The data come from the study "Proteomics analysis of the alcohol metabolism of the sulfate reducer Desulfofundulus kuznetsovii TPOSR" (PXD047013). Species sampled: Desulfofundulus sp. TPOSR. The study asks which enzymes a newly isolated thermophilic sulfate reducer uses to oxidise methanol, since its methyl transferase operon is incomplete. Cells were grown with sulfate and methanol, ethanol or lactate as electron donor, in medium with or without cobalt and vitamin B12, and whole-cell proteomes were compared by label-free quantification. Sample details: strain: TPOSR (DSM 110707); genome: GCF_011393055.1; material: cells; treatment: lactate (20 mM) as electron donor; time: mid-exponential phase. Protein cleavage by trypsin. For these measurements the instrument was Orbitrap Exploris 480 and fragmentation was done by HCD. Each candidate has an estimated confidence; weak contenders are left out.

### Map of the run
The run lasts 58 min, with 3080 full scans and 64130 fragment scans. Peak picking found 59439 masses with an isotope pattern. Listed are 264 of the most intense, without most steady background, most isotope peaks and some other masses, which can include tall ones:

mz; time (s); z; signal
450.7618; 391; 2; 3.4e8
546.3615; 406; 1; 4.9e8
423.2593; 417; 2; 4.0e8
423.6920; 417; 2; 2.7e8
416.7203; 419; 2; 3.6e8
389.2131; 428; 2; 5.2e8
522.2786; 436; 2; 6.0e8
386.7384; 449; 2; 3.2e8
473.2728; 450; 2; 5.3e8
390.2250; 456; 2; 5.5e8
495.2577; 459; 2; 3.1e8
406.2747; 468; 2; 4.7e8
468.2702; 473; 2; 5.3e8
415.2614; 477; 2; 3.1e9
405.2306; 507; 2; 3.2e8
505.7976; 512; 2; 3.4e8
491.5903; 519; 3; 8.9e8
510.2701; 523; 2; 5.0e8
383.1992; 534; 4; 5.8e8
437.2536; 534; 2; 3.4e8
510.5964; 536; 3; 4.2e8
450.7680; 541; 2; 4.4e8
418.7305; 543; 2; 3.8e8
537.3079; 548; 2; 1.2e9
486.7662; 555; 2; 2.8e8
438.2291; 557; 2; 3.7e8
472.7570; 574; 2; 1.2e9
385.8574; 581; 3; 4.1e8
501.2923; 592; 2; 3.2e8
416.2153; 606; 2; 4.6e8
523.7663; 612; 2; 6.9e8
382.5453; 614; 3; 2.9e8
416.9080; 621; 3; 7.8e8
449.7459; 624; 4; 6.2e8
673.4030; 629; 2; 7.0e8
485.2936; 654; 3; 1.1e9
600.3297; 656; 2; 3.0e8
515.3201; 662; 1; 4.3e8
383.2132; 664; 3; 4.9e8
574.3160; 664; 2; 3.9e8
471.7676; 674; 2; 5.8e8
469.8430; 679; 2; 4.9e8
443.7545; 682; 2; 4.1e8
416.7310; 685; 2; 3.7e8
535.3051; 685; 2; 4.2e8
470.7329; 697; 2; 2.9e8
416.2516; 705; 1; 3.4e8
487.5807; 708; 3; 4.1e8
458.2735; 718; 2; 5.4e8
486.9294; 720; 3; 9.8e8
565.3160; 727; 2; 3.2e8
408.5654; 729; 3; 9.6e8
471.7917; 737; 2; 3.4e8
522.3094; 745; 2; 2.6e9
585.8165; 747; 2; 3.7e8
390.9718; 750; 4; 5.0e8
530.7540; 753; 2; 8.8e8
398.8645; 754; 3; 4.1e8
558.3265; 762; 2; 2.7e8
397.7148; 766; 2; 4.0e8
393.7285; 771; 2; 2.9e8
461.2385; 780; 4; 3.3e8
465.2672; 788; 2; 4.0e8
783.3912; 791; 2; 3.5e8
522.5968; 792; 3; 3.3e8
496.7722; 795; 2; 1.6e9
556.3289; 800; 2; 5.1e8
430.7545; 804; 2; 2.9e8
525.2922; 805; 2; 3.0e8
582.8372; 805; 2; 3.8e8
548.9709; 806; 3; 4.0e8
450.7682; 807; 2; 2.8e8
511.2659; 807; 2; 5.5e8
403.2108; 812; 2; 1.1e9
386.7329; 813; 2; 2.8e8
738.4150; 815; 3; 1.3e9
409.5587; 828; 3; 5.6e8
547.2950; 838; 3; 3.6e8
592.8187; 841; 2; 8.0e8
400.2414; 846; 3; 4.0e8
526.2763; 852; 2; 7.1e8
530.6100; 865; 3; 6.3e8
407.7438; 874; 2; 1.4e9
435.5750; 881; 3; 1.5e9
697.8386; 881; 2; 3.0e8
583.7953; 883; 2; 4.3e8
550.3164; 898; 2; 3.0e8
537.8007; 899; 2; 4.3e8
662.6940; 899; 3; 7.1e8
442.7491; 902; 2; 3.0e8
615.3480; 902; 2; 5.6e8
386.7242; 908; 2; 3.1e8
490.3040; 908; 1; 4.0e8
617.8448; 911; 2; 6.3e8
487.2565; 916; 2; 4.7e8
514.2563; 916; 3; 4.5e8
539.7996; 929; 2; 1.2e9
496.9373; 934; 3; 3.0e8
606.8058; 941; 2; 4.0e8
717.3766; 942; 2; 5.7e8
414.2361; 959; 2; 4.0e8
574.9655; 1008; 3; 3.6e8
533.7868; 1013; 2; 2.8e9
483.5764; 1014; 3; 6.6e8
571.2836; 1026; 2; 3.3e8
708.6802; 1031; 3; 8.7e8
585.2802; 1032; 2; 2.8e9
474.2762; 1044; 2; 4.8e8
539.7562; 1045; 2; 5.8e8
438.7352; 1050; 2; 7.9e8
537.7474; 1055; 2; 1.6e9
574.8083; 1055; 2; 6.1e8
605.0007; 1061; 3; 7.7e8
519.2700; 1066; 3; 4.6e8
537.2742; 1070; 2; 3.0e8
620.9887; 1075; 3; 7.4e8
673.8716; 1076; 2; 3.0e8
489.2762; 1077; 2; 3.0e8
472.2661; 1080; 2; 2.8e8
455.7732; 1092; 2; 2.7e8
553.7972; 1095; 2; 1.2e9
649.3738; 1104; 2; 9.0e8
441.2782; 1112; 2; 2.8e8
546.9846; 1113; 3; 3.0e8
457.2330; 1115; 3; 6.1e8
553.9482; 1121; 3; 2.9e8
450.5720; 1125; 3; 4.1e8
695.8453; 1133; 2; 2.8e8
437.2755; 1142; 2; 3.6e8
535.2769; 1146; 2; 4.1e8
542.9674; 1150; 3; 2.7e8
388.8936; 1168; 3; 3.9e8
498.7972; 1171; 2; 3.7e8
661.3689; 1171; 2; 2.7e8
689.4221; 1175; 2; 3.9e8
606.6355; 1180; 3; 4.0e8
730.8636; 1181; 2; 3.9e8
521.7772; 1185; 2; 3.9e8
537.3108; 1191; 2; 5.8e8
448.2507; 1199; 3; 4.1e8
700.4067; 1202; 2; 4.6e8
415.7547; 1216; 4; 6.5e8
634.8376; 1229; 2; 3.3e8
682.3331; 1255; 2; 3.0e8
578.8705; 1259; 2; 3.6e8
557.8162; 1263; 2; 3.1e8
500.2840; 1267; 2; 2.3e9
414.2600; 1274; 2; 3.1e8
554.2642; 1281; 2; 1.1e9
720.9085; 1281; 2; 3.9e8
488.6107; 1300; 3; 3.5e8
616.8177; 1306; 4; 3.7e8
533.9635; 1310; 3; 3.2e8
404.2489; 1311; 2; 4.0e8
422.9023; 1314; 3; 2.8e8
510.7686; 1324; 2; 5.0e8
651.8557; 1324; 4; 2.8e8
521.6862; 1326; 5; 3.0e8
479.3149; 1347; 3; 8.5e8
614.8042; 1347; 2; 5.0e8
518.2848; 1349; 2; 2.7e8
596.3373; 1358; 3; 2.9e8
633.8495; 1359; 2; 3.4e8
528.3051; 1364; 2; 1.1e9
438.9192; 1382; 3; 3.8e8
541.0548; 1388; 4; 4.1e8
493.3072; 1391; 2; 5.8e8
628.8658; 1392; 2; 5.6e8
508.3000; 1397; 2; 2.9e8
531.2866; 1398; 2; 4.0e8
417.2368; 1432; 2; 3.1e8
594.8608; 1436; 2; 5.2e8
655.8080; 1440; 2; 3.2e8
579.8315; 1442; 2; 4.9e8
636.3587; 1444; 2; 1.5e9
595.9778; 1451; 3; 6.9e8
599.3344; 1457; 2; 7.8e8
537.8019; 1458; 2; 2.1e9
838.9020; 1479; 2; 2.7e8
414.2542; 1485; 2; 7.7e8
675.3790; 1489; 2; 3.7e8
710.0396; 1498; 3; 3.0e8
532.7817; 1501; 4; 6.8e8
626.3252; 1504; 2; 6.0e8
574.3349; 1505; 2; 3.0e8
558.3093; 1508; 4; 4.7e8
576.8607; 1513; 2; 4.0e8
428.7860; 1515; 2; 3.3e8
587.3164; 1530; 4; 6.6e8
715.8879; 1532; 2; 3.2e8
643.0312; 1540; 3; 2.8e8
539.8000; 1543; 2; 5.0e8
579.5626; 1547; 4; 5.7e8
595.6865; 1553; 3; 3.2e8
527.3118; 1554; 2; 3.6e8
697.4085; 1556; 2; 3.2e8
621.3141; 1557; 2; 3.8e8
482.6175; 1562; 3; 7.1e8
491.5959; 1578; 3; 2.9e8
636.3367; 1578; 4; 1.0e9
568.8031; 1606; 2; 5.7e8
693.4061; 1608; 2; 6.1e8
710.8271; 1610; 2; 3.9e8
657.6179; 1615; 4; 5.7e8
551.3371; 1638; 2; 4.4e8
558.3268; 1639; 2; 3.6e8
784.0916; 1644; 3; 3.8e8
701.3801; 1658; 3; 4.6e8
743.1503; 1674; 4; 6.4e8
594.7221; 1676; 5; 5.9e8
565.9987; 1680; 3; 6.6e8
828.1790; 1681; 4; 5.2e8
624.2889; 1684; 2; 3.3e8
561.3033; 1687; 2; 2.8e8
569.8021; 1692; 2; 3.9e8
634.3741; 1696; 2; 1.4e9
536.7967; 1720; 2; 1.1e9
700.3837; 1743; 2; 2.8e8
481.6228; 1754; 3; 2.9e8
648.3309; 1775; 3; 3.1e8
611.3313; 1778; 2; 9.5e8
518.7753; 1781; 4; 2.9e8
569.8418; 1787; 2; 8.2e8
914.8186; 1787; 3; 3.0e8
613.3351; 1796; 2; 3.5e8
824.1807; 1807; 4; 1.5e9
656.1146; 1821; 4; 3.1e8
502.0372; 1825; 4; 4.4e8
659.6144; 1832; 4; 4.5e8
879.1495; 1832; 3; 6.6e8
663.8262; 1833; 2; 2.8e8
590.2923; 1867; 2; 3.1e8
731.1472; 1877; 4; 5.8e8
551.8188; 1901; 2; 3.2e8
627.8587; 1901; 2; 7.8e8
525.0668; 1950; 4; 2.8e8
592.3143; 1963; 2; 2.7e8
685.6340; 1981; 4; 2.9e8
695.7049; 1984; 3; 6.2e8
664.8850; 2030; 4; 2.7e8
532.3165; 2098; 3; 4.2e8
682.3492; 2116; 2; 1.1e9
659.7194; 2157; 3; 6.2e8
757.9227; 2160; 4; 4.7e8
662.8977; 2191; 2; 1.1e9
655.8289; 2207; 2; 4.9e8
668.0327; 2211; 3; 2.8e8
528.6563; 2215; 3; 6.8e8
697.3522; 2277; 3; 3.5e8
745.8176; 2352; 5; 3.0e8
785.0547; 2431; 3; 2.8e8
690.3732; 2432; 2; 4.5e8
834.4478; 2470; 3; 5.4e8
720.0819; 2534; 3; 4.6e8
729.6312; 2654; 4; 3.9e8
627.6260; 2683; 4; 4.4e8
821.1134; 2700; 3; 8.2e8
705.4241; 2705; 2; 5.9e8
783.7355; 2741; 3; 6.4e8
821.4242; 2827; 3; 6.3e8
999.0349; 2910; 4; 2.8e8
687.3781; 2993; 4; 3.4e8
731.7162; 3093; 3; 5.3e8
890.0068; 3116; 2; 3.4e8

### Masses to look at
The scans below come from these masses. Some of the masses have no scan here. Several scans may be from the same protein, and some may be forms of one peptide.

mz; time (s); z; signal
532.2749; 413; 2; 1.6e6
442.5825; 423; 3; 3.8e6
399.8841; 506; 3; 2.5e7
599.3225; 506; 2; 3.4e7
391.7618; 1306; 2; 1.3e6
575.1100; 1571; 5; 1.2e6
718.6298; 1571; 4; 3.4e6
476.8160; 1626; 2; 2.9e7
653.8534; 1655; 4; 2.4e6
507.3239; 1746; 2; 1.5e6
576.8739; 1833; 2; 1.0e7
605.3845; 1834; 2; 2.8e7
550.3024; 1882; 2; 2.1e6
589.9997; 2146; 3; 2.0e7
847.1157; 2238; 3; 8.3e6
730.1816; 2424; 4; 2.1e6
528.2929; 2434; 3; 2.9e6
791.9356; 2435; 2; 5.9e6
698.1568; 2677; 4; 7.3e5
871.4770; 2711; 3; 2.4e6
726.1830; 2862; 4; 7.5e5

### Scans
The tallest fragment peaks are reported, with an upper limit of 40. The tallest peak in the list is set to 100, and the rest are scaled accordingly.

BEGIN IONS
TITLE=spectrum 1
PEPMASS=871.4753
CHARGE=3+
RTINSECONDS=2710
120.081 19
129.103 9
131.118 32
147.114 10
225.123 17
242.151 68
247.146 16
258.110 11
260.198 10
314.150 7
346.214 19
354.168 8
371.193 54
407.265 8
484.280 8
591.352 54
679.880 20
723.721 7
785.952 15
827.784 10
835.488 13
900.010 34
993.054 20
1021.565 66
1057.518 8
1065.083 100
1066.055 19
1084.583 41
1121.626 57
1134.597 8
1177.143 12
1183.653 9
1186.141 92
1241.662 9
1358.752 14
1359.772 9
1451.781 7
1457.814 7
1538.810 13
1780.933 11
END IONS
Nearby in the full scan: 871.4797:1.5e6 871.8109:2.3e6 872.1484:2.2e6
Annotation:
120.081 F immonium
129.103 y1-H2O+
147.114 y1+
225.123 b2-NH3+
242.151 b2+
258.110 QE internal
260.198 y2+
354.168 b3-NH3+
371.193 b3+
407.265 y3+
484.280 b4+
591.352 y5+
679.880 y13++
785.952 y15++
835.488 y16++
900.010 y17++
993.054 y18++
1021.565 y19++
1065.083 y20++
1121.626 y21++
1177.143 y22-H2O++
1186.141 y22++
1241.662 y23-NH3++
1358.752 y13+
1457.814 y14+
1780.933 b16+
Rank 1: LQELSGWEVLVGPRESAGIPSFLK (almost certain, 99%)
From: CO-methylating acetyl-CoA synthase corrinoid iron-sulfur protein large subunit (SAMN02745219_00979, A0A1M6DNA6, Desulfofundulus thermosubterraneus)

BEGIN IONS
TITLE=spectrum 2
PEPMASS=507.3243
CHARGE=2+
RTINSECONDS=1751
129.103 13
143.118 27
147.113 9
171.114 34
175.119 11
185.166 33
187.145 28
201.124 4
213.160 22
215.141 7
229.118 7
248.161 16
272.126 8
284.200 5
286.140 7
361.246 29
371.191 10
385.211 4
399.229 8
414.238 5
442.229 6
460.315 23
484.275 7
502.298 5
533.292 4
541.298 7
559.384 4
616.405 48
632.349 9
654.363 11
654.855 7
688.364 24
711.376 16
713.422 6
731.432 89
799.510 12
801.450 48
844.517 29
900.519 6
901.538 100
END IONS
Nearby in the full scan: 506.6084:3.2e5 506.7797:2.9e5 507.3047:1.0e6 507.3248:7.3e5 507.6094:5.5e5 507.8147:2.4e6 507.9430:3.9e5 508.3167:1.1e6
Annotation:
129.103 y1-H2O+
147.113 y1+
187.145 a2+
215.141 b2+
414.238 y4-NH3+
799.510 y8+
Rank 1: TIGLVVNLGK (about even, 60%) / anything else (about even, 40%)
From: NAD kinase (nadK, A0A1M6I6C7, Desulfofundulus thermosubterraneus), if the peptide is right

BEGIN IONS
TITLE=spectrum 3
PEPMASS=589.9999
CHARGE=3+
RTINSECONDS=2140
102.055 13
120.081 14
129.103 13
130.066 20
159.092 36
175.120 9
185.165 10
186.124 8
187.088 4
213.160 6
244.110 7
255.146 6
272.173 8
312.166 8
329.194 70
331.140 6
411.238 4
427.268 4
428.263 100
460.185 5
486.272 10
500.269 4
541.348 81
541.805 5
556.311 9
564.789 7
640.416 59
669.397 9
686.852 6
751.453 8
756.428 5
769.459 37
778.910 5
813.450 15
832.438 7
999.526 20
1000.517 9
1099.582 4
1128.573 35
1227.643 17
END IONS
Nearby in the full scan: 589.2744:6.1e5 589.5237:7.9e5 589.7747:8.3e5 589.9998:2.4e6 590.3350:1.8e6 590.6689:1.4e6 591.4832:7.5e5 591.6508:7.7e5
Annotation:
102.055 E immonium
159.092 W immonium
175.120 y1+
185.165 VL-CO internal
186.124 b2+
213.160 VL internal
244.110 GW internal
255.146 y2-NH3+
272.173 y2+
312.166 y3-NH3+
329.194 y3+
331.140 SGW internal
411.238 y4-NH3+
427.268 b4+
428.263 y4+
460.185 SGWE internal
500.269 b9++
541.348 y5+
556.311 b5+
564.789 b10++
640.416 y6+
669.397 b6+
751.453 y7-H2O+
756.428 b7+
769.459 y7+
813.450 b8+
999.526 b9+
1128.573 b10+
1227.643 b11+
Rank 1: GKLQELSGWEVLVGPR (almost certain, 98%)
From: CO-methylating acetyl-CoA synthase corrinoid iron-sulfur protein large subunit (SAMN02745219_00979, A0A1M6DNA6, Desulfofundulus thermosubterraneus)

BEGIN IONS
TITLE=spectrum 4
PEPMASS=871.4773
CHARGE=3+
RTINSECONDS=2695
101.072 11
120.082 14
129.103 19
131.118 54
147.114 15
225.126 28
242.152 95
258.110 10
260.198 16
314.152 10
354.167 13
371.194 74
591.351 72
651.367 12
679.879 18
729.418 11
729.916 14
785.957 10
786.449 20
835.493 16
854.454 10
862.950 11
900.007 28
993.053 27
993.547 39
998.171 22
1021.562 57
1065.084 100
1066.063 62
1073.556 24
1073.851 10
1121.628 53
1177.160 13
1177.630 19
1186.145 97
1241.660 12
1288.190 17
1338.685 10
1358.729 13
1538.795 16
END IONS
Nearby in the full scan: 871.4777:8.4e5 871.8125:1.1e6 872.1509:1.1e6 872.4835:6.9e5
The same precursor as scan 1 and at about the same time. The peaks in common include scan 1's y15++, y16++, y17++, y18++, y19++, y20++, y21++ and y22++.
Annotation:
101.072 Q immonium
120.082 F immonium
129.103 y1-H2O+
147.114 y1+
225.126 b2-NH3+
242.152 b2+
258.110 QE internal
260.198 y2+
354.167 b3-NH3+
371.194 b3+
591.351 y5+
651.367 y12++
679.879 y13++
729.418 y14++
729.916 y14++ isotope
785.957 y15++
835.493 y16++
900.007 y17++
993.053 y18++
993.547 y18++ isotope
1021.562 y19++
1065.084 y20++
1121.628 y21++
1177.630 y22-NH3++
1186.145 y22++
1241.660 y23-NH3++
1358.729 y13+
Rank 1: LQELSGWEVLVGPRESAGIPSFLK (almost certain, 99%)
From: CO-methylating acetyl-CoA synthase corrinoid iron-sulfur protein large subunit (SAMN02745219_00979, A0A1M6DNA6, Desulfofundulus thermosubterraneus)

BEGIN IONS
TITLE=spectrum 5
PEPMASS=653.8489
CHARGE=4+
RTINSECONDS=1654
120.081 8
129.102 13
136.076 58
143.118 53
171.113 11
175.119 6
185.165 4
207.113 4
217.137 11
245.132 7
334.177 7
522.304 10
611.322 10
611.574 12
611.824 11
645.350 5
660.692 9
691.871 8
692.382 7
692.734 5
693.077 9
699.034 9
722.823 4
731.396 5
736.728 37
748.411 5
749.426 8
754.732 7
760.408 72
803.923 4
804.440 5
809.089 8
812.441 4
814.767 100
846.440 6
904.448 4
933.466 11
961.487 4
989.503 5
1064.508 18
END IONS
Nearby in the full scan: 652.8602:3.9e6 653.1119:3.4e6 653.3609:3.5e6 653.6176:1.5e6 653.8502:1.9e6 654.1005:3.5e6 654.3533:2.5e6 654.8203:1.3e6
Annotation:
120.081 F immonium
136.076 Y immonium
143.118 a2+
171.113 b2+
175.119 y1+
334.177 b3+
522.304 y4+
611.322 y20++++
611.574 y20++++ isotope
611.824 y20++++ 2nd isotope
660.692 y16+++
691.871 y11++
699.034 y17+++
736.728 y18+++
748.411 y12++
749.426 y6+
760.408 y19+++
803.923 y13-NH3++
812.441 y13++
814.767 y20+++
989.503 b9+
Rank 1: GLYALDRAEQLHRPQDNIFVTR (almost certain, 99%)
From: NAD(P)-dependent iron-only hydrogenase catalytic subunit (SAMN02745219_02958, A0A1M6KRP4, Desulfofundulus thermosubterraneus)

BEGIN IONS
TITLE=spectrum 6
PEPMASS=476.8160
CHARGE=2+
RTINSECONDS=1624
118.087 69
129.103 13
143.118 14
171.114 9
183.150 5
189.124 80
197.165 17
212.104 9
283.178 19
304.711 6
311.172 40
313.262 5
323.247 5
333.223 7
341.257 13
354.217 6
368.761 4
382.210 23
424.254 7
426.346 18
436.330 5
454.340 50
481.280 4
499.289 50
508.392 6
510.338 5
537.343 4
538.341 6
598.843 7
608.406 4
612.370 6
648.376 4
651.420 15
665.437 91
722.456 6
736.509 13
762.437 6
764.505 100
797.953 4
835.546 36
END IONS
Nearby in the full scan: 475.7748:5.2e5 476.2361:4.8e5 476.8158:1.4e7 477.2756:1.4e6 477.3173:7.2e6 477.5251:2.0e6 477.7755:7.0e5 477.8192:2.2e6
Annotation:
118.087 y1+
171.114 y2-H2O+
189.124 y2+
212.104 PGG internal
304.711 b6++
311.172 PGGV internal
313.262 a3+
323.247 b3-H2O+
333.223 b7++
341.257 b3+
382.210 PGGVA internal
426.346 a4+
436.330 b4-H2O+
454.340 b4+
499.289 y6+
612.370 y7+
665.437 b7+
736.509 a8+
764.505 b8+
835.546 b9+
Rank 1: KVIIPGGVAV (almost certain, 99%)
From: CO-methylating acetyl-CoA synthase corrinoid iron-sulfur protein large subunit (SAMN02745219_00979, A0A1M6DNA6, Desulfofundulus thermosubterraneus)

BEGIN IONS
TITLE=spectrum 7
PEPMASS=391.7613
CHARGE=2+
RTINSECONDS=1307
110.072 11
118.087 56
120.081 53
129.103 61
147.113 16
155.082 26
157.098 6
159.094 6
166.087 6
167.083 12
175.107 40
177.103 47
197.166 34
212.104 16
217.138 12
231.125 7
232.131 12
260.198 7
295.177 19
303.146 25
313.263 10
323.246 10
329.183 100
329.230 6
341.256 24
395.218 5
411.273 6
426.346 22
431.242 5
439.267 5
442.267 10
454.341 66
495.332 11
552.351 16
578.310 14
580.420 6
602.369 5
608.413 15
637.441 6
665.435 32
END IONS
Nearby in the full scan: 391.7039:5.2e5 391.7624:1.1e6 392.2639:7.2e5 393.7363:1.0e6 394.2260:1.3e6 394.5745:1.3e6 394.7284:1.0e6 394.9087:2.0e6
Compared with scan 6, this peptide measures about 170.11 Da lighter. Recurring here: that scan's b3+, b4+, b7+ and y1+. Shifted by that mass: that scan's y6+ to 329.183 (y4+ here), y7+ to 442.267 (y5+ here).
Annotation:
118.087 y1+
155.082 PG internal
157.098 y2-H2O+
175.107 y2+
212.104 PGG internal
232.131 y3+
313.263 a3+
323.246 b3-H2O+
329.183 y4+
341.256 b3+
426.346 a4+
442.267 y5+
454.341 b4+
580.420 a6+
608.413 b6+
637.441 a7+
665.435 b7+
Rank 1: KVIIPGGV (almost certain, 99%)
From: CO-methylating acetyl-CoA synthase corrinoid iron-sulfur protein large subunit (SAMN02745219_00979, A0A1M6DNA6, Desulfofundulus thermosubterraneus)

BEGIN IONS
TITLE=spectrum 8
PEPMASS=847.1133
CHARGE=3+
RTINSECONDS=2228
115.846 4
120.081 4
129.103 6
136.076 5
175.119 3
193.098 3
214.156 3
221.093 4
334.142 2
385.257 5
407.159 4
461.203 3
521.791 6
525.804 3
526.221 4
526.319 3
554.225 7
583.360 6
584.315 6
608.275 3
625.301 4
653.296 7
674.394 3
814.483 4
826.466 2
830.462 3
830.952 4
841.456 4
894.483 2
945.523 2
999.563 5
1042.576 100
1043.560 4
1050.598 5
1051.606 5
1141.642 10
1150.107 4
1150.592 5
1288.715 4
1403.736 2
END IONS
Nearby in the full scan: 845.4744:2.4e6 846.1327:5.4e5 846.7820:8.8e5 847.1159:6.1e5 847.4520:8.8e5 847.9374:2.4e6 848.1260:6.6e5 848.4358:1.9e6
Annotation: none
Rank 1: no confident match

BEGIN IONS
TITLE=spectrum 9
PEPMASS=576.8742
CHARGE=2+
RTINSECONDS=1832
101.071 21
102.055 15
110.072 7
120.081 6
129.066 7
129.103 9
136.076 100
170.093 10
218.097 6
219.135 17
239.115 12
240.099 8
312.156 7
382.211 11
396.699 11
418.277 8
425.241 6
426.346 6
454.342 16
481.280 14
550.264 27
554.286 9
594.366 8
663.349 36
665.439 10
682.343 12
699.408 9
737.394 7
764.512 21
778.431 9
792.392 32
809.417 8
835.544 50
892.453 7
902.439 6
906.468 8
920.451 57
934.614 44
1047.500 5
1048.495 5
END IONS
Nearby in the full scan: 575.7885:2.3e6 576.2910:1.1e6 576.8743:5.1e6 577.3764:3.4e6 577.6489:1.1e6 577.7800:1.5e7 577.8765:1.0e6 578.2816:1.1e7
Compared with scan 6, this peptide measures about 200.12 Da heavier. Recurring here: scan 6's b4+, b7+, b8+ and b9+. Shifted by that mass: that scan's y6+ to 699.408 (y8+ here).
Annotation:
219.135 y2+
382.211 PGGVA internal
418.277 b9++
426.346 a4+
454.342 b4+
481.280 PGGVAV internal
665.439 b7+
699.408 y8+
764.512 b8+
835.544 b9+
934.614 b10+
Rank 1: KVIIPGGVAVLS (highly likely, 85%) / anything else (less likely, 15%)
From: CO-methylating acetyl-CoA synthase corrinoid iron-sulfur protein large subunit (SAMN02745219_00979, A0A1M6DNA6, Desulfofundulus thermosubterraneus)

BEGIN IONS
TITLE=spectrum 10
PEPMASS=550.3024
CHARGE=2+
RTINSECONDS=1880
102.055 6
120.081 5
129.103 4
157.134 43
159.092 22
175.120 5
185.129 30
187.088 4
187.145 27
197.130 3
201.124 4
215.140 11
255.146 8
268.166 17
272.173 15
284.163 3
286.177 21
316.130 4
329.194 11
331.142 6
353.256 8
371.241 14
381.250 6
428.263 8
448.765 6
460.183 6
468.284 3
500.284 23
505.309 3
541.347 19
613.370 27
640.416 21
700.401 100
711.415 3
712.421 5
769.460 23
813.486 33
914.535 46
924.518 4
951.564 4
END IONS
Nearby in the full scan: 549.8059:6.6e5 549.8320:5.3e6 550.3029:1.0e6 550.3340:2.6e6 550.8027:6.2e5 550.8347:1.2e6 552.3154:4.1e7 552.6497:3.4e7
Against scan 3, this peptide measures about 668.39 Da lighter. Shared peaks include that scan's y1+, y2+, y3+, y4+, y5+, y6+ and y7+. Shifted by that mass: scan 3's b9+ to 331.142 (b3+ here), b10+ to 460.183 (b4+ here).
Annotation:
102.055 E immonium
159.092 W immonium
175.120 y1+
255.146 y2-NH3+
272.173 y2+
329.194 y3+
331.142 b3+
428.263 y4+
460.183 b4+
541.347 y5+
640.416 y6+
769.460 y7+
Rank 1: SGWEVLVGPR (almost certain, 99%)
From: CO-methylating acetyl-CoA synthase corrinoid iron-sulfur protein large subunit (SAMN02745219_00979, A0A1M6DNA6, Desulfofundulus thermosubterraneus)

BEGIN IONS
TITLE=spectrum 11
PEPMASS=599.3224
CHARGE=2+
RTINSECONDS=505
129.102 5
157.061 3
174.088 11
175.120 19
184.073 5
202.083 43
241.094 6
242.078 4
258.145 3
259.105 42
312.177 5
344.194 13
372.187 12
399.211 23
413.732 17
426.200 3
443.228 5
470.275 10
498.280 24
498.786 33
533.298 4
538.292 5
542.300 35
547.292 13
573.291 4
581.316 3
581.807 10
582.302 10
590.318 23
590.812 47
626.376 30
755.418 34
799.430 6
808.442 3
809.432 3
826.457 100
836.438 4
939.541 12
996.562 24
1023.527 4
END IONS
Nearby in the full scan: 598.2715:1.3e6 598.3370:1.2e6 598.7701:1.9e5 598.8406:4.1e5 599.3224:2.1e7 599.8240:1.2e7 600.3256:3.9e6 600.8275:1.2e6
Annotation:
174.088 a2+
175.120 y1+
184.073 b2-H2O+
202.083 b2+
241.094 b3-H2O+
242.078 b3-NH3+
258.145 EK internal
259.105 b3+
312.177 y2+
344.194 a4+
372.187 b4+
399.211 y3+
413.732 y7++
426.200 b5-NH3+
443.228 b5+
470.275 y8++
498.280 y4+
498.786 y9++
533.298 y10-H2O++
542.300 y10++
590.318 precursor-H2O++
590.812 precursor-NH3++
626.376 y5+
755.418 y6+
799.430 b8+
808.442 y7-H2O+
809.432 y7-NH3+
826.457 y7+
939.541 y8+
996.562 y9+
1023.527 b10+
Rank 1: NSGIAEKVSHR (almost certain, 99%)
From: CO-methylating acetyl-CoA synthase corrinoid iron-sulfur protein large subunit (SAMN02745219_00979, A0A1M6DNA6, Desulfofundulus thermosubterraneus)

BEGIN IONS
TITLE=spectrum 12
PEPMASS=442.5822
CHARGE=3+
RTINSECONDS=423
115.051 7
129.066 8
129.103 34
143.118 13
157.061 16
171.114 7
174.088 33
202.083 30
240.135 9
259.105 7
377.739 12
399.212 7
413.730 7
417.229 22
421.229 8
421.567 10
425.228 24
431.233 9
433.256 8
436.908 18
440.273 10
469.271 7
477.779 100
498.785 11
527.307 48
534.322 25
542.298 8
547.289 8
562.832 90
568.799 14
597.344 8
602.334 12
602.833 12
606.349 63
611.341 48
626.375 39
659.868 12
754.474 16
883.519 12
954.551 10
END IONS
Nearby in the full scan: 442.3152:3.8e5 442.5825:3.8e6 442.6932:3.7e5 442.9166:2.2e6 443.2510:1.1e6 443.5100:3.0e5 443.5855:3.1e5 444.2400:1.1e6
Compared with scan 11, this peptide measures about 128.09 Da heavier. Recurring here: that scan's b2+ and b3+. Moved by the same mass: scan 11's y2+ to 440.273 (y3+ here), y3+ to 527.307 (y4+ here), y4+ to 626.375 (y5+ here), y5+ to 754.474 (y6+ here), y6+ to 883.519 (y7+ here).
Annotation:
129.103 y1-H2O+
143.118 GI-CO internal
171.114 GI internal
174.088 a2+
202.083 b2+
259.105 b3+
377.739 y6++
433.256 y7-H2O++
436.908 precursor-NH3+++
440.273 y3+
469.271 y8-NH3++
477.779 y8++
527.307 y4+
534.322 y9++
562.832 y10++
597.344 y11-H2O++
606.349 y11++
626.375 y5+
754.474 y6+
883.519 y7+
954.551 y8+
Rank 1: NSGIAEKVSHRK (almost certain, 99%)
From: CO-methylating acetyl-CoA synthase corrinoid iron-sulfur protein large subunit (SAMN02745219_00979, A0A1M6DNA6, Desulfofundulus thermosubterraneus)

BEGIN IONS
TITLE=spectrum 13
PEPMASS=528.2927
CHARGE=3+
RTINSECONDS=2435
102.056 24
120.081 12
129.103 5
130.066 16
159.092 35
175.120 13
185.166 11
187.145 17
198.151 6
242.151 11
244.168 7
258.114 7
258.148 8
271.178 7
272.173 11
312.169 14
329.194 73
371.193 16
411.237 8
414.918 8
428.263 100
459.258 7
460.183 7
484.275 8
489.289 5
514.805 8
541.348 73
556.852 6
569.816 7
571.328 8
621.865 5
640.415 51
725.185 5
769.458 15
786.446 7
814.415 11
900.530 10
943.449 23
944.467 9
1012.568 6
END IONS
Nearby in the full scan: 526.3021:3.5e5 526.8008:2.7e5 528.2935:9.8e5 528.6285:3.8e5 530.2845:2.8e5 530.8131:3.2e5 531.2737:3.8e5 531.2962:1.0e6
Compared with scan 3, the neutral mass is about 185.12 Da lighter. The peaks in common include that scan's y1+, y2+, y3+, y4+, y5+, y6+ and y7+. Shifted by that mass: scan 3's b4+ to 242.151 (b2+ here), b5+ to 371.193 (b3+ here), b6+ to 484.275 (b4+ here), b9+ to 814.415 (b7+ here), b10+ to 943.449 (b8+ here).
Annotation:
102.056 E immonium
159.092 W immonium
175.120 y1+
242.151 b2+
258.148 LSG internal
271.178 y5++
272.173 y2+
312.169 y3-NH3+
329.194 y3+
371.193 b3+
411.237 y4-NH3+
428.263 y4+
460.183 SGWE internal
484.275 b4+
541.348 y5+
640.415 y6+
769.458 y7+
814.415 b7+
943.449 b8+
1012.568 y9+
Rank 1: LQELSGWEVLVGPR (almost certain, 99%)
From: CO-methylating acetyl-CoA synthase corrinoid iron-sulfur protein large subunit (SAMN02745219_00979, A0A1M6DNA6, Desulfofundulus thermosubterraneus)

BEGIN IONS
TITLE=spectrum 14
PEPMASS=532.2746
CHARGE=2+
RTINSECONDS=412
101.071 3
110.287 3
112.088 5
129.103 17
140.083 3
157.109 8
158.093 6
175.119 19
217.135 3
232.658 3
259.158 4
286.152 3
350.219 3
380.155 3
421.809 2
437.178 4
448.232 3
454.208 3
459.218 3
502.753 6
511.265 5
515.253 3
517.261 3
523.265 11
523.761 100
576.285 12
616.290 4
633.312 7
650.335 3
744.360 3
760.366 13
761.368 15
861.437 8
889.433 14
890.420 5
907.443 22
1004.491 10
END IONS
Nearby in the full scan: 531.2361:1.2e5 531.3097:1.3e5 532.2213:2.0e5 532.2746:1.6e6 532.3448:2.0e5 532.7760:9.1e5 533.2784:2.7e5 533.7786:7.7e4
Annotation:
101.071 Q immonium
112.088 R-NH3 immonium
157.109 y1-H2O+
158.093 y1-NH3+
175.119 y1+
286.152 y2-NH3+
448.232 b4+
523.265 precursor-H2O++
523.761 precursor-NH3++
576.285 b5+
616.290 b6-NH3+
633.312 b6+
760.366 y7+
761.368 b7+
861.437 a8+
889.433 b8+
890.420 y8-NH3+
907.443 y8+
Rank 1: RFGSQGQQR (almost certain, 99%)
From: DNA replication and repair protein RecF (recF, A0A1M6D1F7, Desulfofundulus thermosubterraneus)

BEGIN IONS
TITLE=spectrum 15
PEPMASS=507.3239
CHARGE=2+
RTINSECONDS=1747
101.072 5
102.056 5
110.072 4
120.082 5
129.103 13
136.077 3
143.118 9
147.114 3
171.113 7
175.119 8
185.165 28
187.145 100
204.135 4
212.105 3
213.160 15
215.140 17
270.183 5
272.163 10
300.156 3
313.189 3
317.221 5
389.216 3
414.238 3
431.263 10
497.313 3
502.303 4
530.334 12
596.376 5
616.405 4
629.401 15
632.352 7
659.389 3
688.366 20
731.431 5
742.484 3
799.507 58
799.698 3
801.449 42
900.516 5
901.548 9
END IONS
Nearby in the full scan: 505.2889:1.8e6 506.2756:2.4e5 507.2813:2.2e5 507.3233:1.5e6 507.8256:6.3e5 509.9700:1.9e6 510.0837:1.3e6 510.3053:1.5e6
Annotation:
129.103 y1-H2O+
143.118 IG-CO internal
147.114 y1+
171.113 IG internal
185.165 LV-CO internal
187.145 a2+
204.135 y2+
213.160 LV internal
215.140 b2+
270.183 GLV internal
272.163 b3+
313.189 VVN internal
317.221 y3+
414.238 y4-NH3+
431.263 y4+
530.334 y5+
629.401 y6+
742.484 y7+
799.507 y8+
Rank 1: TIGLVVNLGK (almost certain, 99%)
From: NAD kinase (nadK, A0A1M6I6C7, Desulfofundulus thermosubterraneus)

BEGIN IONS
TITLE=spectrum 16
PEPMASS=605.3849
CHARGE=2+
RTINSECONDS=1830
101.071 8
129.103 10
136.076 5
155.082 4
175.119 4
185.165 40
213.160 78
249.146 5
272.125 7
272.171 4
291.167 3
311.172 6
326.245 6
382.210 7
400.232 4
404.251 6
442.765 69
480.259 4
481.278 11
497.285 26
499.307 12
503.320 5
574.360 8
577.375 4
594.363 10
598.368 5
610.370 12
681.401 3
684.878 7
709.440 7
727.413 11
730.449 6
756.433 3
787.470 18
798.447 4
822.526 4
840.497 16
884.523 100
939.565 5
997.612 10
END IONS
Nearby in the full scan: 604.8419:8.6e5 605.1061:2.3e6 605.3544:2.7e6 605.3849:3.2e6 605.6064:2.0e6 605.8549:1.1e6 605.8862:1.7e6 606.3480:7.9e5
Annotation:
129.103 y1-H2O+
155.082 PG internal
185.165 a2+
213.160 b2+
291.167 y3+
311.172 PGGV internal
326.245 b3+
382.210 PGGVA internal
404.251 y4+
442.765 y10++
481.278 PGGVAV internal
499.307 y11++
503.320 y5+
574.360 y6+
730.449 y8+
787.470 y9+
884.523 y10+
997.612 y11+
Rank 1: VIIPGGVAVLSGK (almost certain, 99%)
From: CO-methylating acetyl-CoA synthase corrinoid iron-sulfur protein large subunit (SAMN02745219_00979, A0A1M6DNA6, Desulfofundulus thermosubterraneus)

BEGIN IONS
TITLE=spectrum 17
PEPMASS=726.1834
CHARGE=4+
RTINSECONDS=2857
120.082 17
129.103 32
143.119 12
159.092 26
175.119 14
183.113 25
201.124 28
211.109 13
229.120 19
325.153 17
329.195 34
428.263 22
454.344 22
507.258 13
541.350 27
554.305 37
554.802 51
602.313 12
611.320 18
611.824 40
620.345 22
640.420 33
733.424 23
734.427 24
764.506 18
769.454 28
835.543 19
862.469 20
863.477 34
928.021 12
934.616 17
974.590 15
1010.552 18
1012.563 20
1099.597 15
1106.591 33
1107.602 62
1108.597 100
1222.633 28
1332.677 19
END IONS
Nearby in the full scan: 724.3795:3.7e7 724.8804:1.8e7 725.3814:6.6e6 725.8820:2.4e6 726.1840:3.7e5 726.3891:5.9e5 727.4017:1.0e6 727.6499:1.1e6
Compared with scan 3, this peptide measures about 1133.73 Da heavier. Recurring here: scan 3's y1+, y3+, y4+, y5+, y6+ and y7+.
Annotation:
159.092 W immonium
175.119 y1+
329.195 y3+
428.263 y4+
454.344 b4+
541.350 y5+
640.420 y6+
764.506 b8+
769.454 y7+
835.543 b9+
928.021 y17++
934.616 b10+
1012.563 y9+
1099.597 y10+
Rank 1: KVIIPGGVAVLSGKLQELSGWEVLVGPR (highly likely, 90%)
From: CO-methylating acetyl-CoA synthase corrinoid iron-sulfur protein large subunit (SAMN02745219_00979, A0A1M6DNA6, Desulfofundulus thermosubterraneus)

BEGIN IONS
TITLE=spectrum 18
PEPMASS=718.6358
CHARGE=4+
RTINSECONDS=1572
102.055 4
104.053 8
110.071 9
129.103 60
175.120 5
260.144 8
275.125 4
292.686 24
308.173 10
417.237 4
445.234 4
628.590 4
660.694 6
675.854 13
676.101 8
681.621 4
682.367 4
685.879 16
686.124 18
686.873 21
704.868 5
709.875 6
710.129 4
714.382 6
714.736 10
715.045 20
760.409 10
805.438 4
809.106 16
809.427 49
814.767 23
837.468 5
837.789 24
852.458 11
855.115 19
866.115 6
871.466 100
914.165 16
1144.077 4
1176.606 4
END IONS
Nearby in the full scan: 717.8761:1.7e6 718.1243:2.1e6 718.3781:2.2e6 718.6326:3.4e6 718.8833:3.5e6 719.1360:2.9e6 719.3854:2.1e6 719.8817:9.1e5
Compared with scan 5, the neutral mass is about 259.15 Da heavier. The peaks in common include scan 5's y1+, y16+++, y19+++ and y20+++.
Annotation:
102.055 E immonium
104.053 M immonium
110.071 H immonium
175.120 y1+
260.144 b2+
660.694 y16+++
685.879 y23++++
686.124 y23++++ isotope
714.382 precursor-NH3++++
760.409 y19+++
814.767 y20+++
852.458 y21+++
871.466 y22+++
914.165 y23+++
Rank 1: MKGLYALDRAEQLHRPQDNIFVTR (highly likely, 90%)
From: NAD(P)-dependent iron-only hydrogenase catalytic subunit (SAMN02745219_02958, A0A1M6KRP4, Desulfofundulus thermosubterraneus)

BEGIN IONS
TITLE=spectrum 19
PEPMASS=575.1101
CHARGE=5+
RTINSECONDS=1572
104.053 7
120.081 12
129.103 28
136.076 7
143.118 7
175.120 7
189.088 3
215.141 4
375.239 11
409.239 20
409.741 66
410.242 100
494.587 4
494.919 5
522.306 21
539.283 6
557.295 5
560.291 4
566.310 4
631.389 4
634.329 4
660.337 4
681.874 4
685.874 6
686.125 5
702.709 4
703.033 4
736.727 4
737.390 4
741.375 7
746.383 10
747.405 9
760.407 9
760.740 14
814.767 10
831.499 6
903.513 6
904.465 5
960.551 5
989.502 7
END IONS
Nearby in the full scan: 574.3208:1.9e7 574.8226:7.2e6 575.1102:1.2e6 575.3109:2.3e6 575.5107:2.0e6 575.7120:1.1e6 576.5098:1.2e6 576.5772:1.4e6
The same neutral mass as scan 18, in a different charge state and at about the same time. Shared peaks include scan 18's y1+, y19+++ and y20+++.
Annotation:
104.053 M immonium
120.081 F immonium
136.076 Y immonium
175.120 y1+
375.239 y3+
522.306 y4+
736.727 y18+++
746.383 b19+++
760.407 y19+++
760.740 y19+++ isotope
814.767 y20+++
Rank 1: MKGLYALDRAEQLHRPQDNIFVTR (highly likely, 90%)
From: NAD(P)-dependent iron-only hydrogenase catalytic subunit (SAMN02745219_02958, A0A1M6KRP4, Desulfofundulus thermosubterraneus)

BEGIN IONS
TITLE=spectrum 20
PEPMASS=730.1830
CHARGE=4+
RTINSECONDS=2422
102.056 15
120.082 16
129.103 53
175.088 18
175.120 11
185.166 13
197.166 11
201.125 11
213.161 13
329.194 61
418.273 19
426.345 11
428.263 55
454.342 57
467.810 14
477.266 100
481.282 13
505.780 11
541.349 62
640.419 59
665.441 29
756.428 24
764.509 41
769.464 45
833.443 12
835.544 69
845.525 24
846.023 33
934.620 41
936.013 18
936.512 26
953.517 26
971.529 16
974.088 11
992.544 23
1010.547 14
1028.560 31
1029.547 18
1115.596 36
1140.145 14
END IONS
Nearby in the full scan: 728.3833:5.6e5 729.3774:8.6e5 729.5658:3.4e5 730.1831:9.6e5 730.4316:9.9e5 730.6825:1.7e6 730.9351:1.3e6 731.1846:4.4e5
Relative to scan 17, this peptide measures about 16.00 Da heavier. Shared peaks include that scan's b9+, b10+, y1+, y3+, y4+, y5+, y6+ and y7+. Moved by the same mass, divided by the ion's charge: scan 17's y9+ to 1028.560, y10+ to 1115.596, y17++ to 936.013.
Annotation:
102.056 E immonium
175.120 y1+
185.166 VI-CO internal
201.125 LS internal
213.161 VI internal
329.194 y3+
418.273 b9++
426.345 a4+
428.263 y4+
454.342 b4+
467.810 b10++
477.266 y8-H2O++
481.282 PGGVAV internal
505.780 y9-H2O++
541.349 y5+
640.419 y6+
665.441 b7+
764.509 b8+
769.464 y7+
835.544 b9+
845.525 b17++
846.023 b17++ isotope
934.620 b10+
936.013 y17++
936.512 y17++ isotope
953.517 y8-H2O+
971.529 y8+
974.088 b20++
992.544 y18++
1010.547 y9-H2O+
1028.560 y9+
1115.596 y10+
Rank 1: KVIIPGGVAVLSGKLQELSGW[Oxidation]EVLVGPR (highly likely, 90%)
From: CO-methylating acetyl-CoA synthase corrinoid iron-sulfur protein large subunit (SAMN02745219_00979, A0A1M6DNA6, Desulfofundulus thermosubterraneus)

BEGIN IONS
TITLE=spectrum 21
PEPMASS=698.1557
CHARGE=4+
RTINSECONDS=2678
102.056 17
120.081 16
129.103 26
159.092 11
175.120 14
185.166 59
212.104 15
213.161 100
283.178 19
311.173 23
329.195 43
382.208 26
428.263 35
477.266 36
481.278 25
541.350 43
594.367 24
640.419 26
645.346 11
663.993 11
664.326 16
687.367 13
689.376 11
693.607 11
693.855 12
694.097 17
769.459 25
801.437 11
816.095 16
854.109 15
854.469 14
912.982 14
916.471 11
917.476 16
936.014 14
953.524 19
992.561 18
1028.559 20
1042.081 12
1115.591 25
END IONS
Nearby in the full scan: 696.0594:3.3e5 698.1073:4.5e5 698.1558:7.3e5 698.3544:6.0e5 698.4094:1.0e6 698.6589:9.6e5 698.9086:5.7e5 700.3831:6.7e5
Annotation:
102.056 E immonium
159.092 W immonium
175.120 y1+
185.166 a2+
212.104 PGG internal
213.161 b2+
311.173 PGGV internal
329.195 y3+
382.208 PGGVA internal
428.263 y4+
477.266 y8-H2O++
481.278 PGGVAV internal
541.350 y5+
640.419 y6+
769.459 y7+
936.014 y17++
953.524 y8-H2O+
992.561 y18++
1028.559 y9+
1042.081 y19++
1115.591 y10+
Rank 1: VIIPGGVAVLSGKLQELSGW[Oxidation]EVLVGPR (about even, 40%) / anything else (about even, 60%)
From: CO-methylating acetyl-CoA synthase corrinoid iron-sulfur protein large subunit (SAMN02745219_00979, A0A1M6DNA6, Desulfofundulus thermosubterraneus), if the peptide is right

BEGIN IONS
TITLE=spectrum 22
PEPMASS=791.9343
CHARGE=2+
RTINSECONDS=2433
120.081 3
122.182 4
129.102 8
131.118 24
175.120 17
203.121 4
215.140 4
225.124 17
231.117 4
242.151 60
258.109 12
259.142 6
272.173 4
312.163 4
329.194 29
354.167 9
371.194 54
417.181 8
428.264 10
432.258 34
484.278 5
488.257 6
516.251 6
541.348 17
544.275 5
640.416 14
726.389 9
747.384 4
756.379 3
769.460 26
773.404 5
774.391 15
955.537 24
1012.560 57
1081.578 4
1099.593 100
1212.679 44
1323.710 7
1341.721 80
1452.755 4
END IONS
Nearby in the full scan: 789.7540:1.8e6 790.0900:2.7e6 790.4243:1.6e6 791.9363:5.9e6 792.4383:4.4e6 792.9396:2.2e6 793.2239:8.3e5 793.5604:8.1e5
The same neutral mass as scan 13, at another charge and at about the same time. Shared peaks include scan 13's y1+, y2+, y3+, y4+, y5+, y6+, y7+ and y9+.
Annotation:
175.120 y1+
225.124 b2-NH3+
242.151 b2+
258.109 QE internal
272.173 y2+
329.194 y3+
354.167 b3-NH3+
371.194 b3+
428.264 y4+
484.278 b4+
541.348 y5+
640.416 y6+
726.389 y13-H2O++
769.460 y7+
955.537 y8+
1012.560 y9+
1081.578 y10-H2O+
1099.593 y10+
1212.679 y11+
1323.710 y12-H2O+
1341.721 y12+
1452.755 y13-NH3+
Rank 1: LQELSGWEVLVGPR (almost certain, 99%)
From: CO-methylating acetyl-CoA synthase corrinoid iron-sulfur protein large subunit (SAMN02745219_00979, A0A1M6DNA6, Desulfofundulus thermosubterraneus)

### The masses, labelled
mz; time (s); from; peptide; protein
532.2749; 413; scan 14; RFGSQGQQR; recF
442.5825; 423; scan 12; NSGIAEKVSHRK; CO-methylating acetyl-CoA synthase corrinoid iron-sulfur protein large subunit (A0A1M6DNA6)
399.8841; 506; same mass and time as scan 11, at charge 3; NSGIAEKVSHR; CO-methylating acetyl-CoA synthase corrinoid iron-sulfur protein large subunit (A0A1M6DNA6)
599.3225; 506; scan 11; NSGIAEKVSHR; CO-methylating acetyl-CoA synthase corrinoid iron-sulfur protein large subunit (A0A1M6DNA6)
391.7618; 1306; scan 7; KVIIPGGV; CO-methylating acetyl-CoA synthase corrinoid iron-sulfur protein large subunit (A0A1M6DNA6)
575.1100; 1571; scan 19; MKGLYALDRAEQLHRPQDNIFVTR; NAD(P)-dependent iron-only hydrogenase catalytic subunit (A0A1M6KRP4)
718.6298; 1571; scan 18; MKGLYALDRAEQLHRPQDNIFVTR; NAD(P)-dependent iron-only hydrogenase catalytic subunit (A0A1M6KRP4)
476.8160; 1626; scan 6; KVIIPGGVAV; CO-methylating acetyl-CoA synthase corrinoid iron-sulfur protein large subunit (A0A1M6DNA6)
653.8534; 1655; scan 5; GLYALDRAEQLHRPQDNIFVTR; NAD(P)-dependent iron-only hydrogenase catalytic subunit (A0A1M6KRP4)
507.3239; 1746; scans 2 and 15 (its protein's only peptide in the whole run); TIGLVVNLGK; nadK (rests on one peptide)
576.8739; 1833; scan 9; KVIIPGGVAVLS; CO-methylating acetyl-CoA synthase corrinoid iron-sulfur protein large subunit (A0A1M6DNA6)
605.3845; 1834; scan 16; VIIPGGVAVLSGK; CO-methylating acetyl-CoA synthase corrinoid iron-sulfur protein large subunit (A0A1M6DNA6)
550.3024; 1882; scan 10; SGWEVLVGPR; CO-methylating acetyl-CoA synthase corrinoid iron-sulfur protein large subunit (A0A1M6DNA6)
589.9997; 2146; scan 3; GKLQELSGWEVLVGPR; CO-methylating acetyl-CoA synthase corrinoid iron-sulfur protein large subunit (A0A1M6DNA6)
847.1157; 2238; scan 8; unknown; -
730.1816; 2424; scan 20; KVIIPGGVAVLSGKLQELSGW[Oxidation]EVLVGPR; CO-methylating acetyl-CoA synthase corrinoid iron-sulfur protein large subunit (A0A1M6DNA6)
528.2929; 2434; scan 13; LQELSGWEVLVGPR; CO-methylating acetyl-CoA synthase corrinoid iron-sulfur protein large subunit (A0A1M6DNA6)
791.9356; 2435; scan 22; LQELSGWEVLVGPR; CO-methylating acetyl-CoA synthase corrinoid iron-sulfur protein large subunit (A0A1M6DNA6)
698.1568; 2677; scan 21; VIIPGGVAVLSGKLQELSGW[Oxidation]EVLVGPR (only a guess); CO-methylating acetyl-CoA synthase corrinoid iron-sulfur protein large subunit (A0A1M6DNA6), if the peptide is right
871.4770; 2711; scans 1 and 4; LQELSGWEVLVGPRESAGIPSFLK; CO-methylating acetyl-CoA synthase corrinoid iron-sulfur protein large subunit (A0A1M6DNA6)
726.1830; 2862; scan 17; KVIIPGGVAVLSGKLQELSGWEVLVGPR; CO-methylating acetyl-CoA synthase corrinoid iron-sulfur protein large subunit (A0A1M6DNA6)

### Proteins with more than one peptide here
- Scans 1, 3, 4, 6, 7, 9, 10, 11, 12, 13, 16, 17, 20 and 22: 11 peptides of CO-methylating acetyl-CoA synthase corrinoid iron-sulfur protein large subunit (SAMN02745219_00979, A0A1M6DNA6, Desulfofundulus thermosubterraneus). These scans cover residues 392-440 of its 445 residues. Scan 21 may belong here too.
- Scans 5, 18 and 19: 2 peptides of NAD(P)-dependent iron-only hydrogenase catalytic subunit (SAMN02745219_02958, A0A1M6KRP4, Desulfofundulus thermosubterraneus). These scans cover residues 526-549 of its 678 residues.